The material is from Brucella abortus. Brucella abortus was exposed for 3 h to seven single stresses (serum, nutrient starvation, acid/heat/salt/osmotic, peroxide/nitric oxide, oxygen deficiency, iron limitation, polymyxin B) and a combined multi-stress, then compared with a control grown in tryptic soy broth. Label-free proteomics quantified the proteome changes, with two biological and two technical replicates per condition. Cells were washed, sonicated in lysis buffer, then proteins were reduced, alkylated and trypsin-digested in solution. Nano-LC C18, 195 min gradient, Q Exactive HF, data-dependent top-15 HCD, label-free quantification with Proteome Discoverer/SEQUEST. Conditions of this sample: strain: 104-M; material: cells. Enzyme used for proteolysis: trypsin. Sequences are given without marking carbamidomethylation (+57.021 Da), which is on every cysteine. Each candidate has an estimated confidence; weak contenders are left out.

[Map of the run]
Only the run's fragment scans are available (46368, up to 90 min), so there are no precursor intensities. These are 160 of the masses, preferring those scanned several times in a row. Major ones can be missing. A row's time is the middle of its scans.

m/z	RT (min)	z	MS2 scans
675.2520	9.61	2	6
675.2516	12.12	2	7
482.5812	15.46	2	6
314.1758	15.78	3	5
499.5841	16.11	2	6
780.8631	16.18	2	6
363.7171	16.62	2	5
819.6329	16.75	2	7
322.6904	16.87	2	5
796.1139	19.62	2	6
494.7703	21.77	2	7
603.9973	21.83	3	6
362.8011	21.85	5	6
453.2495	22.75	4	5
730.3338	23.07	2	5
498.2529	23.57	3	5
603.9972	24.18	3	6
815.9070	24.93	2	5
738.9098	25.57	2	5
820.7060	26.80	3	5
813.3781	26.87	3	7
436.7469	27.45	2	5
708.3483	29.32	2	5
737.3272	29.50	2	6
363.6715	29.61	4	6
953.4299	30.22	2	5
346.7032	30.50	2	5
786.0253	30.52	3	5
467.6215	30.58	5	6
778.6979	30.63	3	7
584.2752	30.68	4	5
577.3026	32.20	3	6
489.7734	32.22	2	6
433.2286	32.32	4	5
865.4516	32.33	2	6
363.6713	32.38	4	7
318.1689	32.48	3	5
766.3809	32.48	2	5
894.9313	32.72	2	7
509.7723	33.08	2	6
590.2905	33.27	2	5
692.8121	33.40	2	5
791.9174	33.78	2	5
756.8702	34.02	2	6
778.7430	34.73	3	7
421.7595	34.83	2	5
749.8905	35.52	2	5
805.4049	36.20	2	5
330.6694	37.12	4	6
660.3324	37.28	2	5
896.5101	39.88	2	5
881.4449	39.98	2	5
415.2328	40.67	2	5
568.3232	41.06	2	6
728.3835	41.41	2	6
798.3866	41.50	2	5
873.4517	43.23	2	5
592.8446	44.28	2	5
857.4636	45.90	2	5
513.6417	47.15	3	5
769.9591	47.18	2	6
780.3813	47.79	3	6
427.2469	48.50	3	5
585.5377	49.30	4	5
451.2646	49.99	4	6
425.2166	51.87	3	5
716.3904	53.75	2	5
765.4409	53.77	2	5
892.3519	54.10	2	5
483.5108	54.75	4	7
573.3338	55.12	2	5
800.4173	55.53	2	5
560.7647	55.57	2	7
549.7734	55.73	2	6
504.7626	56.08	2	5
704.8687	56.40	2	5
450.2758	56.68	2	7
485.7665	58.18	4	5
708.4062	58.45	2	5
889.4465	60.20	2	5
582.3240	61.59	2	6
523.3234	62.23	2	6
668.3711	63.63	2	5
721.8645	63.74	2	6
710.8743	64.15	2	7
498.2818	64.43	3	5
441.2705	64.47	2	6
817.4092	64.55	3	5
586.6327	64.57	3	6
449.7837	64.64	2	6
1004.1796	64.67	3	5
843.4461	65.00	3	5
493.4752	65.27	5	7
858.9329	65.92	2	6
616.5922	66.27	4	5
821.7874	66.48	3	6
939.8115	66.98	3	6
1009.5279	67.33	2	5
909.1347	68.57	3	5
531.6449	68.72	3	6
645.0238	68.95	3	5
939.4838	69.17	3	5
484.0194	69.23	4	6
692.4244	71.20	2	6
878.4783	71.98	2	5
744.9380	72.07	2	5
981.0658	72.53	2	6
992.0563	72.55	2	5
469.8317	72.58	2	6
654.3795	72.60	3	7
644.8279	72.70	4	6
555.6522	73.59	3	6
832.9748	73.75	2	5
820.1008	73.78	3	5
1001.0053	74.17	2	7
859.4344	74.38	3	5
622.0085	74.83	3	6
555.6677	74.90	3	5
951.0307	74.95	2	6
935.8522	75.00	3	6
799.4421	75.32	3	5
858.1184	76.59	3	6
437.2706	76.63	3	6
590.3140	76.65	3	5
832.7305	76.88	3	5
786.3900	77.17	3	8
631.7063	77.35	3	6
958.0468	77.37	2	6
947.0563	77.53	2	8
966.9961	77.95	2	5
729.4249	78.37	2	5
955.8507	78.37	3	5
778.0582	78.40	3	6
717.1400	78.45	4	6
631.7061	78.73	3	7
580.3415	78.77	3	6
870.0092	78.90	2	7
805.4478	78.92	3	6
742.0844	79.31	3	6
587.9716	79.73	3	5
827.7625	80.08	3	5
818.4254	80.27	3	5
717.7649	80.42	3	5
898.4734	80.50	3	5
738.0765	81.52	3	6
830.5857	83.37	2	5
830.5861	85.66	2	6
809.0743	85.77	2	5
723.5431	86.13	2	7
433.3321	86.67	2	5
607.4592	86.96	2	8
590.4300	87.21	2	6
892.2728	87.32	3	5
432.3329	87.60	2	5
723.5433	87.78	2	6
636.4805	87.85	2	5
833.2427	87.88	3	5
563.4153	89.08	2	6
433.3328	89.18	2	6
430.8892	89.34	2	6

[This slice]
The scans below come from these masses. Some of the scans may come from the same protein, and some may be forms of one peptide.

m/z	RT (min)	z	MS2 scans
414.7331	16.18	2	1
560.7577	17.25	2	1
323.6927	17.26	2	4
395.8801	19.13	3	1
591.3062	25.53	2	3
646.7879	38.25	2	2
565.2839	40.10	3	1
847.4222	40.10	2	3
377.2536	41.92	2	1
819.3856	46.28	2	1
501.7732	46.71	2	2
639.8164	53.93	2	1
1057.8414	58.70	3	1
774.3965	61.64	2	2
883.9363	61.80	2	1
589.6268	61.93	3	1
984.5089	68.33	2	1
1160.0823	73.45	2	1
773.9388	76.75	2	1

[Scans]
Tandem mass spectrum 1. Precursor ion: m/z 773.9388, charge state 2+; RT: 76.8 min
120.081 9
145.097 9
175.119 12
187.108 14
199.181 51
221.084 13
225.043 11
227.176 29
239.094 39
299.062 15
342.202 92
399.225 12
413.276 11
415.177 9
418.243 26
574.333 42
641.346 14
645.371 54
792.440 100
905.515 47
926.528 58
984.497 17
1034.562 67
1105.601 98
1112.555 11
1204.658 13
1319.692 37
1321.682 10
Explained peaks: 120.081 -> immonium F | 175.119 -> y1+ | 187.108 -> internal VS | 199.181 -> a2+ | 227.176 -> b2+ | 342.202 -> b3+ | 399.225 -> internal LDVA | 418.243 -> y4+ | 574.333 -> y6+ | 641.346 -> b6+ | 645.371 -> y7+ | 792.440 -> y8+ | 905.515 -> y9+ | 1034.562 -> y10+ | 1105.601 -> y11+ | 1204.658 -> y12+ | 1319.692 -> y13+
Top candidate: LLDVAEIFAGVGVSR as its M+1 isotope
Confidence: very high, 99%
Other possibilities: -
Source protein: Type I restriction modification DNA specificity domain-containing protein (BruAb2_0392, Q578W3)

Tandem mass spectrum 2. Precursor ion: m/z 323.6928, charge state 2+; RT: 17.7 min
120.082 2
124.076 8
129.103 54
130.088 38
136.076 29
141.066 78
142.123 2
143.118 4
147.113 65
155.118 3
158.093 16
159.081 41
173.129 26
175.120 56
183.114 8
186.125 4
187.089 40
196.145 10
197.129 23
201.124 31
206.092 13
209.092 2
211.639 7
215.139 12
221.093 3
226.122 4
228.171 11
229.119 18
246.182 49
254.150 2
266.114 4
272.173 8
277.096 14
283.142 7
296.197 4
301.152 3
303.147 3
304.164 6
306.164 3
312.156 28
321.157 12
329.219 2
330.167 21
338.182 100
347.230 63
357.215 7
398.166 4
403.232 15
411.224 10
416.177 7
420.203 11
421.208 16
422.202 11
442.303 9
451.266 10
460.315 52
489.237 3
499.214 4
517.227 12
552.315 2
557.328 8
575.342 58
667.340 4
Explained peaks: none
Top candidate: unassigned

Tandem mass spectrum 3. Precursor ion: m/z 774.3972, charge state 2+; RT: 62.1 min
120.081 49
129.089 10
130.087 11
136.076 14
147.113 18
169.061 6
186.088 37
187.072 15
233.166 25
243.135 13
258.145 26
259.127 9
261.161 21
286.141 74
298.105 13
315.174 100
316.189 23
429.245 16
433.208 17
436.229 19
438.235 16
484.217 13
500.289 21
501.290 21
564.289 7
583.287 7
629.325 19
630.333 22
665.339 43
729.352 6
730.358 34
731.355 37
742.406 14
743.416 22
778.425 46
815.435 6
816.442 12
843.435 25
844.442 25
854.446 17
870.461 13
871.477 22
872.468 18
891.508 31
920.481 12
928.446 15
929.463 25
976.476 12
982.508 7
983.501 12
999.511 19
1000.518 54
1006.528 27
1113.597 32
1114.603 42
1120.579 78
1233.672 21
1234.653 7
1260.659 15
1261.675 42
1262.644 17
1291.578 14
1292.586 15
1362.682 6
Explained peaks: 120.081 -> immonium F | 169.061 -> b2-NH3+ | 186.088 -> b2+ | 298.105 -> b3-NH3+ | 436.229 -> y4+ | 564.289 -> y5+ | 665.339 -> y6+ | 730.358 -> y13-NH3++ | 778.425 -> y7+ | 891.508 -> y8+ | 1006.528 -> y9+ | 1120.579 -> y10+ | 1233.672 -> y11+ | 1362.682 -> y12+
Top candidate: ANEINDLLTQGGFR
Confidence: very high, 99%
Other possibilities: -
Source protein: Aspartate/glutamate leucyltransferase (bpt, Q57DZ4)

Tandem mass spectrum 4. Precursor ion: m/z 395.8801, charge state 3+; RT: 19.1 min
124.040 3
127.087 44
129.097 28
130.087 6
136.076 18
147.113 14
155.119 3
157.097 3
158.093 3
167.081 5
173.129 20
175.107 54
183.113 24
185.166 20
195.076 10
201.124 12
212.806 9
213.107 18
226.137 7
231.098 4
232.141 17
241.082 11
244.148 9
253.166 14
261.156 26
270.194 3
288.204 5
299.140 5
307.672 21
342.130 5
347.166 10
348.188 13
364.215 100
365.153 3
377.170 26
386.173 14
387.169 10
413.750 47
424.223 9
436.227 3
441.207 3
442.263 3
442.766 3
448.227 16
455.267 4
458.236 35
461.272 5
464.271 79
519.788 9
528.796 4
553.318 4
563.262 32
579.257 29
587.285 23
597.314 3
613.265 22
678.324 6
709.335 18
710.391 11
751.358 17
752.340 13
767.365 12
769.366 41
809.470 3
Explained peaks: 158.093 -> y1-NH3+ | 231.098 -> a2+ | 241.082 -> b2-H2O+ | 307.672 -> y5++ | 342.130 -> b3-H2O+ | 364.215 -> y6++ | 413.750 -> y7++ | 441.207 -> y4-NH3+ | 455.267 -> y8-H2O++ | 458.236 -> y4+ | 464.271 -> y8++ | 519.788 -> y9-H2O++ | 528.796 -> y9++ | 597.314 -> y5-NH3+ | 710.391 -> b6-H2O+ | 809.470 -> y7-NH3+
Top candidate: EETVIRPGER
Confidence: very high, 99%
Other possibilities: -
Source protein: Type I restriction modification DNA specificity domain-containing protein (BruAb2_0392, Q578W3)

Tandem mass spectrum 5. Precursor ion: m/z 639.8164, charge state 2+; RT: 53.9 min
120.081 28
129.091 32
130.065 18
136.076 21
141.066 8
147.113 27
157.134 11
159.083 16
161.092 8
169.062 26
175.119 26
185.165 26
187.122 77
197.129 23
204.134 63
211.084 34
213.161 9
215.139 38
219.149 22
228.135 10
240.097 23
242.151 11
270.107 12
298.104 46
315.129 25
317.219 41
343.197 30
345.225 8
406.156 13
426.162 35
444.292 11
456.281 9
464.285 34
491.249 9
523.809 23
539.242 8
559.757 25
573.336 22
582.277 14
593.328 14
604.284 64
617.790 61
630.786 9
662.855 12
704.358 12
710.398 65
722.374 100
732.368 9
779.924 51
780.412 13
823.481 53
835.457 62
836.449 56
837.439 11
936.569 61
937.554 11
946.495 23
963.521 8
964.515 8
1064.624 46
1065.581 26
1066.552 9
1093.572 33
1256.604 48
Explained peaks: 120.081 -> immonium F | 147.113 -> y1+ | 169.062 -> b2-H2O+ | 204.134 -> y2+ | 298.104 -> b3-H2O+ | 315.129 -> internal GEQ | 317.219 -> y3+ | 426.162 -> b4-H2O+ | 464.285 -> y4+ | 539.242 -> b5-H2O+ | 593.328 -> y5+ | 704.358 -> y6-H2O+ | 722.374 -> y6+ | 835.457 -> y7+ | 946.495 -> y8-NH3+ | 963.521 -> y8+
Top candidate: EGEQIEEFLGK
Confidence: very high, 99%
Other possibilities: -
Source protein: UDP-N-acetylenolpyruvoylglucosamine reductase (murB, Q57C80)

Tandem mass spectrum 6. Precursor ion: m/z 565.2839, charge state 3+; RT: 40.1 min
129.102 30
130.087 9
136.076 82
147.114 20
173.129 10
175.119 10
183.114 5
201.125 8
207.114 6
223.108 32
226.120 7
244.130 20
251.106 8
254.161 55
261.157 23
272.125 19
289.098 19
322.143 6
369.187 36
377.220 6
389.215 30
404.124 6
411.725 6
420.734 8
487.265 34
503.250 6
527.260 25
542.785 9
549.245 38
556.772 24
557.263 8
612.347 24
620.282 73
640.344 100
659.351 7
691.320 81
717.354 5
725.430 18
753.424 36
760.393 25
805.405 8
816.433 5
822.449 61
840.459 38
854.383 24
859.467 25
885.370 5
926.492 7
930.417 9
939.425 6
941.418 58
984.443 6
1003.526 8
Explained peaks: 129.102 -> y1-H2O+ | 130.087 -> y1-NH3+ | 136.076 -> immonium Y | 147.114 -> y1+ | 173.129 -> internal IS-CO | 183.114 -> internal IS-H2O | 201.125 -> internal IS | 244.130 -> y2-NH3+ | 254.161 -> b2+ | 261.157 -> y2+ | 289.098 -> internal ACG | 322.143 -> internal SYA | 369.187 -> b3+ | 377.220 -> b7++ | 389.215 -> y4+ | 411.725 -> b8-H2O++ | 420.734 -> b8++ | 527.260 -> b5+ | 549.245 -> y5+ | 612.347 -> a6+ | 620.282 -> y6+ | 640.344 -> b6+ | 691.320 -> y7+ | 717.354 -> b14++ | 725.430 -> a7+ | 753.424 -> b7+ | 822.449 -> b8-H2O+ | 840.459 -> b8+ | 854.383 -> y8+ | 941.418 -> y9+ | 1003.526 -> b9+
Top candidate: RPN(deam)GTLISYAACGANK
Confidence: very high, 98%
Other possibilities: -
Source protein: DUF2147 domain-containing protein (BruAb1_0646, Q57EB3)

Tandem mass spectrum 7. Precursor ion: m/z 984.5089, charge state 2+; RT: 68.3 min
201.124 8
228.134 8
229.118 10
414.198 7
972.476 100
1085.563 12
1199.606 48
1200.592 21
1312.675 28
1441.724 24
Explained peaks: 201.124 -> a2+ | 228.134 -> internal NL | 229.118 -> b2+ | 414.198 -> b4+ | 972.476 -> y8+ | 1085.563 -> y9+ | 1199.606 -> y10+ | 1312.675 -> y11+ | 1441.724 -> y12+
Top candidate: DLANLEINLPSLNEQER
Confidence: high, 90%
Other possibilities: -
Source protein: Type I restriction modification DNA specificity domain-containing protein (BruAb2_0392, Q578W3)

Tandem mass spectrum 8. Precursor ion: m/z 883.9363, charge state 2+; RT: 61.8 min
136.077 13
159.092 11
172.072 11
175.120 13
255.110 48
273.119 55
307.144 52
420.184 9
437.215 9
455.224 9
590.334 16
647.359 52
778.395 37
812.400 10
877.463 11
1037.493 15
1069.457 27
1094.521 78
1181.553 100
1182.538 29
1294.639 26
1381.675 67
Explained peaks: 172.072 -> b2+ | 255.110 -> b3-H2O+ | 273.119 -> b3+ | 307.144 -> y2+ | 455.224 -> b5-H2O+ | 590.334 -> y5+ | 647.359 -> y6+ | 778.395 -> y7+ | 877.463 -> y8+ | 1037.493 -> y9+ | 1094.521 -> y10+ | 1181.553 -> y11+ | 1294.639 -> y12+ | 1381.675 -> y13+
Top candidate: GNTLSLSGCVMGGLICK
Confidence: very high, 99%
Other possibilities: -
Source protein: DUF2147 domain-containing protein (BruAb1_0646, Q57EB3)

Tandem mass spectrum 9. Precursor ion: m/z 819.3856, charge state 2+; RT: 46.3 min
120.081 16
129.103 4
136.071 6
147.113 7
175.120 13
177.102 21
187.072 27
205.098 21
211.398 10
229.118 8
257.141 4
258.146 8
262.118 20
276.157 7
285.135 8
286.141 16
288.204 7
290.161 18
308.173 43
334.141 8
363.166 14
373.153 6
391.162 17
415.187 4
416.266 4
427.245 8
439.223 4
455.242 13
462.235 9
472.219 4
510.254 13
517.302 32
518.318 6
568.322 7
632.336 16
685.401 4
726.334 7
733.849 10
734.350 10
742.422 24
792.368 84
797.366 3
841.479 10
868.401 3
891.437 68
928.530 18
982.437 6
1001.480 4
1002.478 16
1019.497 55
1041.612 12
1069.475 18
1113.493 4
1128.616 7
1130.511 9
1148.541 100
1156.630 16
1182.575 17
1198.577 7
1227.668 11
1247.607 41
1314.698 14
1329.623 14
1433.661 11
Explained peaks: 120.081 -> immonium F | 175.120 -> y1+ | 177.102 -> a2+ | 187.072 -> internal GE | 205.098 -> b2+ | 229.118 -> internal EV | 262.118 -> b3+ | 286.141 -> internal GEV | 288.204 -> y2+ | 334.141 -> internal FGE | 363.166 -> a4+ | 373.153 -> b4-H2O+ | 391.162 -> b4+ | 416.266 -> y3+ | 472.219 -> b5-H2O+ | 510.254 -> y8++ | 517.302 -> y4+ | 632.336 -> y5+ | 792.368 -> y6+ | 891.437 -> y7+ | 1001.480 -> y8-H2O+ | 1002.478 -> y8-NH3+ | 1019.497 -> y8+ | 1130.511 -> y9-H2O+ | 1148.541 -> y9+ | 1247.607 -> y10+ | 1433.661 -> y12+
Top candidate: GFGEVEQVCDTQLR
Confidence: very high, 99%
Other possibilities: -
Source protein: UDP-N-acetylenolpyruvoylglucosamine reductase (murB, Q57C80)
Probable co-eluting peptide: GLHFLSNAATDAYEK, charge 2, m/z 818.90; its peaks: 147.113 -> y1+ | 276.157 -> y2+ | 308.173 -> b3+ | 439.223 -> y3+ | 455.242 -> b4+ | 568.322 -> b5+ | 726.334 -> y6+ | 797.366 -> y7+ | 868.401 -> y8+ | 1069.475 -> y10+

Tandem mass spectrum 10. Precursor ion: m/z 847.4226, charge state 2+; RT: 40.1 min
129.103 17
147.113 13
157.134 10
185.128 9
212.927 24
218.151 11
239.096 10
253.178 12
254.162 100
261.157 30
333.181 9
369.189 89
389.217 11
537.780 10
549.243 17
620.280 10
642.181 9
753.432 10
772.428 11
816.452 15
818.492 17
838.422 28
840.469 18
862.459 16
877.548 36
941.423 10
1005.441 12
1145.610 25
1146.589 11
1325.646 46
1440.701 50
Same neutral mass as scan 6, in a different charge state and at about the same time. The peaks in common include scan 6's b7+, b8+, y1+, y2+, y4+, y5+, y6+ and y9+.
Explained peaks: 129.103 -> y1-H2O+ | 147.113 -> y1+ | 254.162 -> b2+ | 261.157 -> y2+ | 369.189 -> b3+ | 389.217 -> y4+ | 537.780 -> b10++ | 549.243 -> y5+ | 620.280 -> y6+ | 753.432 -> b7+ | 838.422 -> p-H2O++ | 840.469 -> b8+ | 941.423 -> y9+ | 1145.610 -> b11+ | 1325.646 -> y13+ | 1440.701 -> y14+
Top candidate: RPN(deam)GTLISYAACGANK
Confidence: very high, 98%
Other possibilities: -
Source protein: DUF2147 domain-containing protein (BruAb1_0646, Q57EB3)

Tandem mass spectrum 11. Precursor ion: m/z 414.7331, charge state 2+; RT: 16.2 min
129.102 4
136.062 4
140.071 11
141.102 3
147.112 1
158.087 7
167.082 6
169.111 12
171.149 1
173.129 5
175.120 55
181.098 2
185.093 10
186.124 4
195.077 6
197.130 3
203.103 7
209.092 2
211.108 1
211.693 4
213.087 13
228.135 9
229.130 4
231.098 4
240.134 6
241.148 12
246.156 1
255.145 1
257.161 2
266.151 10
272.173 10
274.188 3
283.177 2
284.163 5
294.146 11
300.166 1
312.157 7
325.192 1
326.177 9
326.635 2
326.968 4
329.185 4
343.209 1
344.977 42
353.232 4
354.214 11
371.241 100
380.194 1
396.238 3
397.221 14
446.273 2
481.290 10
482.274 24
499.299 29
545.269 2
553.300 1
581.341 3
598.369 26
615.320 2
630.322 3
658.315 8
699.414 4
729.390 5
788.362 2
Explained peaks: 175.120 -> y1+ | 197.130 -> internal PV | 203.103 -> a2+ | 213.087 -> b2-H2O+ | 228.135 -> internal VQ | 231.098 -> b2+ | 257.161 -> y2-NH3+ | 274.188 -> y2+ | 312.157 -> b3-H2O+ | 329.185 -> internal TVQ | 353.232 -> y3-H2O+ | 354.214 -> y3-NH3+ | 371.241 -> y3+ | 481.290 -> y4-H2O+ | 482.274 -> y4-NH3+ | 499.299 -> y4+ | 581.341 -> y5-NH3+ | 598.369 -> y5+ | 699.414 -> y6+
Top candidate: ETVQPVR
Confidence: very high, 99%
Other possibilities: -
Source protein: UDP-N-acetylenolpyruvoylglucosamine reductase (murB, Q57C80)

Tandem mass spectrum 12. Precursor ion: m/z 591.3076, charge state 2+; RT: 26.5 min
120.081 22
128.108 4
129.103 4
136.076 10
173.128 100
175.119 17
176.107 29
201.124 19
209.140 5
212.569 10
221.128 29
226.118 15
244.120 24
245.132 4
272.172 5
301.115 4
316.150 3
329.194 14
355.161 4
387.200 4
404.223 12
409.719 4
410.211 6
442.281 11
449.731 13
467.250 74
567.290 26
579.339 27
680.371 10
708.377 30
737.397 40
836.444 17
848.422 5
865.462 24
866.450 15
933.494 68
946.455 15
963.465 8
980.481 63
Explained peaks: 120.081 -> immonium F | 175.119 -> y1+ | 221.128 -> a2+ | 226.118 -> internal PQ | 272.172 -> y2+ | 329.194 -> y3+ | 355.161 -> internal PQE | 409.719 -> y7-H2O++ | 410.211 -> y7-NH3++ | 442.281 -> y4+ | 467.250 -> y8++ | 579.339 -> y5+ | 708.377 -> y6+ | 836.444 -> y7+ | 933.494 -> y8+
Top candidate: FTPQEHLGPR
Confidence: very high, 99%
Other possibilities: -
Source protein: Aspartate/glutamate leucyltransferase (bpt, Q57DZ4)

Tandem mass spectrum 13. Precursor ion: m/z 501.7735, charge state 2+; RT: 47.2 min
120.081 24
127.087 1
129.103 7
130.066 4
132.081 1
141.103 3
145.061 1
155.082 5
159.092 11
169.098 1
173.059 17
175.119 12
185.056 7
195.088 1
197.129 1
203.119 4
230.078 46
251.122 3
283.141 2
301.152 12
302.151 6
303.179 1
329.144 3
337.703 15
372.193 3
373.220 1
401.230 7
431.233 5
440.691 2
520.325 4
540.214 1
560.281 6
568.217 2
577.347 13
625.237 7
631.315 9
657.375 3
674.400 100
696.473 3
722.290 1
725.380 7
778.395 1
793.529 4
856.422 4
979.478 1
Explained peaks: 120.081 -> immonium F | 127.087 -> internal PG-CO | 145.061 -> a2+ | 155.082 -> internal PG | 173.059 -> b2+ | 175.119 -> y1+ | 197.129 -> internal VP | 230.078 -> b3+ | 301.152 -> a4+ | 302.151 -> internal PGF | 329.144 -> b4+ | 337.703 -> y6++ | 520.325 -> y4+ | 577.347 -> y5+ | 657.375 -> y6-NH3+ | 674.400 -> y6+
Top candidate: DGGVPGFVVR
Confidence: very high, 99%
Other possibilities: -
Source protein: UDP-N-acetylenolpyruvoylglucosamine reductase (murB, Q57C80)

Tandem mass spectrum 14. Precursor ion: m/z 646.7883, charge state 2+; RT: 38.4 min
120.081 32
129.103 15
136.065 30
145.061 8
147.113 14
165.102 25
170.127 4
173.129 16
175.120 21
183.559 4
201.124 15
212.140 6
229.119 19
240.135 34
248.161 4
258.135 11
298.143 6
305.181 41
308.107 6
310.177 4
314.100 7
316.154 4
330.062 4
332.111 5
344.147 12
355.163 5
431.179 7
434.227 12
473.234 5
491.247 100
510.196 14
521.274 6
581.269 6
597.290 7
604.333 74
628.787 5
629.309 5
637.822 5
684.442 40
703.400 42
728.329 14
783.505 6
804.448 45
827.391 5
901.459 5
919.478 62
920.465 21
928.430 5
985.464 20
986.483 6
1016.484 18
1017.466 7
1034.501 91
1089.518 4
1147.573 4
Explained peaks: 120.081 -> immonium F | 129.103 -> y1-H2O+ | 147.113 -> y1+ | 308.107 -> b2+ | 310.177 -> y2+ | 597.290 -> y5+ | 728.329 -> y6+ | 827.391 -> y7+ | 985.464 -> y9+
Top candidate: FCGTVMTGEYK
Confidence: high, 90%
Other possibilities: -
Source protein: DUF2147 domain-containing protein (BruAb1_0646, Q57EB3)
Probable co-eluting peptide: GSLDDTVIGEGTK, charge 2, m/z 646.32; its peaks: 145.061 -> b2+ | 248.161 -> y2+ | 305.181 -> y3+ | 434.227 -> y4+ | 491.247 -> y5+ | 604.333 -> y6+ | 703.400 -> y7+ | 804.448 -> y8+ | 919.478 -> y9+ | 1034.501 -> y10+

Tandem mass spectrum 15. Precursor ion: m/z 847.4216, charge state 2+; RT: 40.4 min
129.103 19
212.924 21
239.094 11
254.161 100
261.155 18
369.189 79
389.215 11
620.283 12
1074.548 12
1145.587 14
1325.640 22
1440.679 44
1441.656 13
Same neutral mass as scan 6, in a different charge state and at about the same time. Recurring here: scan 6's b2+, b3+, y2+, y4+ and y6+.
Explained peaks: 129.103 -> y1-H2O+ | 254.161 -> b2+ | 261.155 -> y2+ | 369.189 -> b3+ | 389.215 -> y4+ | 620.283 -> y6+ | 1145.587 -> b11+ | 1440.679 -> y14+
Top candidate: RPN(deam)GTLISYAACGANK
Confidence: high, 90%
Other possibilities: -
Source protein: DUF2147 domain-containing protein (BruAb1_0646, Q57EB3)

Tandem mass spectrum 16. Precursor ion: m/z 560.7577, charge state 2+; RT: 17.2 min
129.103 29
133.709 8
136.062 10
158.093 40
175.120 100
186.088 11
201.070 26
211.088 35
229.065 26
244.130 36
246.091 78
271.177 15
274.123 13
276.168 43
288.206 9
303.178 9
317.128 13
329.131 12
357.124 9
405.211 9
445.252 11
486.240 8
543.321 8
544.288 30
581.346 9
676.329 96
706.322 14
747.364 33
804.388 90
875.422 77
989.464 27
Explained peaks: 158.093 -> y1-NH3+ | 175.120 -> y1+ | 186.088 -> internal NA | 229.065 -> b2-NH3+ | 246.091 -> b2+ | 276.168 -> y2+ | 317.128 -> b3+ | 357.124 -> b4-NH3+ | 405.211 -> y3+ | 676.329 -> y6+ | 747.364 -> y7+ | 804.388 -> y8+ | 875.422 -> y9+ | 989.464 -> y10+
Top candidate: MNAGAN(deam)GVETR
Confidence: high, 90%
Other possibilities: -
Source protein: UDP-N-acetylenolpyruvoylglucosamine reductase (murB, Q57C80)

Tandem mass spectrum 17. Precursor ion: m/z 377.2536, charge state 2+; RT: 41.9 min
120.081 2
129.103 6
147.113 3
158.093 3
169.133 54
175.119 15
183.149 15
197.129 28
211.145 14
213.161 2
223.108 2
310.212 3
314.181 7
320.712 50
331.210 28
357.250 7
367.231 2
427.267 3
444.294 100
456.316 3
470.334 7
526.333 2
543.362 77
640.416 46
Explained peaks: 158.093 -> y1-NH3+ | 169.133 -> internal PV-CO | 175.119 -> y1+ | 183.149 -> a2+ | 197.129 -> internal PV | 211.145 -> b2+ | 213.161 -> internal VI | 310.212 -> b3+ | 314.181 -> y3-NH3+ | 320.712 -> y6++ | 331.210 -> y3+ | 427.267 -> y4-NH3+ | 444.294 -> y4+ | 526.333 -> y5-NH3+ | 543.362 -> y5+ | 640.416 -> y6+
Top candidate: LPVIGVR
Confidence: very high, 99%
Other possibilities: -
Source protein: Type I restriction modification DNA specificity domain-containing protein (BruAb2_0392, Q578W3)

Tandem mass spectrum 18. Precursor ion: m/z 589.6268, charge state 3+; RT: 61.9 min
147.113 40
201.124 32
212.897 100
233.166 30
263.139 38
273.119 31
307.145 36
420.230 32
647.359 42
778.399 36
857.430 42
Same neutral mass as scan 8, at another charge and at about the same time. Recurring here: that scan's b3+, y2+, y6+ and y7+.
Explained peaks: 147.113 -> y1+ | 201.124 -> internal LS | 273.119 -> b3+ | 307.145 -> y2+ | 420.230 -> y3+ | 647.359 -> y6+ | 778.399 -> y7+
Top candidate: GNTLSLSGCVMGGLICK
Confidence: high, 90%
Other possibilities: -
Source protein: DUF2147 domain-containing protein (BruAb1_0646, Q57EB3)

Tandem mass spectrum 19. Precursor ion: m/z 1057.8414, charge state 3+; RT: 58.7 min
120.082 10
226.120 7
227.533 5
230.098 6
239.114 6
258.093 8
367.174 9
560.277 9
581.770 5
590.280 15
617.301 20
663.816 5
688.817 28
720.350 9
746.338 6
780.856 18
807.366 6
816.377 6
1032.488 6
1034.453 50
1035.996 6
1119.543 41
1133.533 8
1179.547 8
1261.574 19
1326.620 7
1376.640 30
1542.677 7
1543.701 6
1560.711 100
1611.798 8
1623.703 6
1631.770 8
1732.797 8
Explained peaks: 120.082 -> immonium F | 226.120 -> internal QP | 239.114 -> b2+ | 258.093 -> internal PC | 367.174 -> b3+ | 560.277 -> y4+ | 581.770 -> b10-NH3++ | 590.280 -> b10++ | 617.301 -> y5+ | 663.816 -> b11++ | 688.817 -> y11++ | 720.350 -> b6+ | 746.338 -> y6+ | 780.856 -> y13++ | 807.366 -> b7+ | 816.377 -> y14++ | 1032.488 -> b9+ | 1119.543 -> y9+ | 1179.547 -> b10+ | 1261.574 -> y10-H2O+ | 1326.620 -> b11+ | 1376.640 -> y11+ | 1543.701 -> y13-NH3+ | 1560.711 -> y13+ | 1611.798 -> b14+ | 1631.770 -> y14+ | 1732.797 -> y15+
Top candidate: THQPQQSPQFFLTAPSPCPYLEGQQER
Confidence: very high, 99%
Other possibilities: -
Source protein: Aspartate/glutamate leucyltransferase (bpt, Q57DZ4)

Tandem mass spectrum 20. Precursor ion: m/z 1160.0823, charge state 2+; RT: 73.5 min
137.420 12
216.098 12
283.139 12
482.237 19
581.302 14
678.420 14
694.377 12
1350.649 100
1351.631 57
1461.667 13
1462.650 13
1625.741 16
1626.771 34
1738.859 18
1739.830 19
Explained peaks: 283.139 -> b4+ | 482.237 -> b6+ | 581.302 -> b7+ | 678.420 -> y6+ | 694.377 -> b8+ | 1350.649 -> y12+ | 1461.667 -> y13-NH3+ | 1625.741 -> y14+ | 1738.859 -> y15+
Top candidate: AGGPAQVLFQPSDEEDLSAFLK
Confidence: high, 90%
Other possibilities: -
Source protein: UDP-N-acetylenolpyruvoylglucosamine reductase (murB, Q57C80)

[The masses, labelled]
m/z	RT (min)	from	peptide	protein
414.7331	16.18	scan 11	ETVQPVR	murB
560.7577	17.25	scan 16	MNAGAN(deam)GVETR	murB
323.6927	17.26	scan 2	unlabelled	-
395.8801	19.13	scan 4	EETVIRPGER	Type I restriction modification DNA specificity domain-containing protein (Q578W3)
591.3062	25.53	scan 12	FTPQEHLGPR	bpt
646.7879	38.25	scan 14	FCGTVMTGEYK	DUF2147 domain-containing protein (Q57EB3)
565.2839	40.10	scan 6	RPN(deam)GTLISYAACGANK	DUF2147 domain-containing protein (Q57EB3)
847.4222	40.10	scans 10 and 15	RPN(deam)GTLISYAACGANK	DUF2147 domain-containing protein (Q57EB3)
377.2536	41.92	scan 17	LPVIGVR	Type I restriction modification DNA specificity domain-containing protein (Q578W3)
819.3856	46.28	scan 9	GFGEVEQVCDTQLR	murB
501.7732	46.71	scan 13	DGGVPGFVVR	murB
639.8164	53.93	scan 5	EGEQIEEFLGK	murB
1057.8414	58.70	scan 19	THQPQQSPQFFLTAPSPCPYLEGQQER	bpt
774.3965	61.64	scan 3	ANEINDLLTQGGFR	bpt
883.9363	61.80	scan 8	GNTLSLSGCVMGGLICK	DUF2147 domain-containing protein (Q57EB3)
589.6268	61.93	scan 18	GNTLSLSGCVMGGLICK	DUF2147 domain-containing protein (Q57EB3)
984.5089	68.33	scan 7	DLANLEINLPSLNEQER	Type I restriction modification DNA specificity domain-containing protein (Q578W3)
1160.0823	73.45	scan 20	AGGPAQVLFQPSDEEDLSAFLK	murB
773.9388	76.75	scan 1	LLDVAEIFAGVGVSR as its M+1 isotope	Type I restriction modification DNA specificity domain-containing protein (Q578W3)

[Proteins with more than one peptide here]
- Scans 1, 4, 7 and 17: 4 peptides of Type I restriction modification DNA specificity domain-containing protein (BruAb2_0392, Q578W3). These scans cover residues 17-48 and 153-169 of its 210 residues.
- Scans 3, 12 and 19: 3 peptides of Aspartate/glutamate leucyltransferase (bpt, Q57DZ4). These scans cover residues 2-28, 39-52 and 233-242 of its 249 residues.
- Scans 5, 9, 11, 13, 16 and 20: 6 peptides of UDP-N-acetylenolpyruvoylglucosamine reductase (murB, Q57C80). These scans cover residues 37-58, 79-88, 93-106, 144-154, 219-225 and 310-320 of its 322 residues.
- Scans 6, 8, 10, 14, 15 and 18: 3 peptides of DUF2147 domain-containing protein (BruAb1_0646, Q57EB3). These scans cover residues 31-57 and 92-108 of its 115 residues.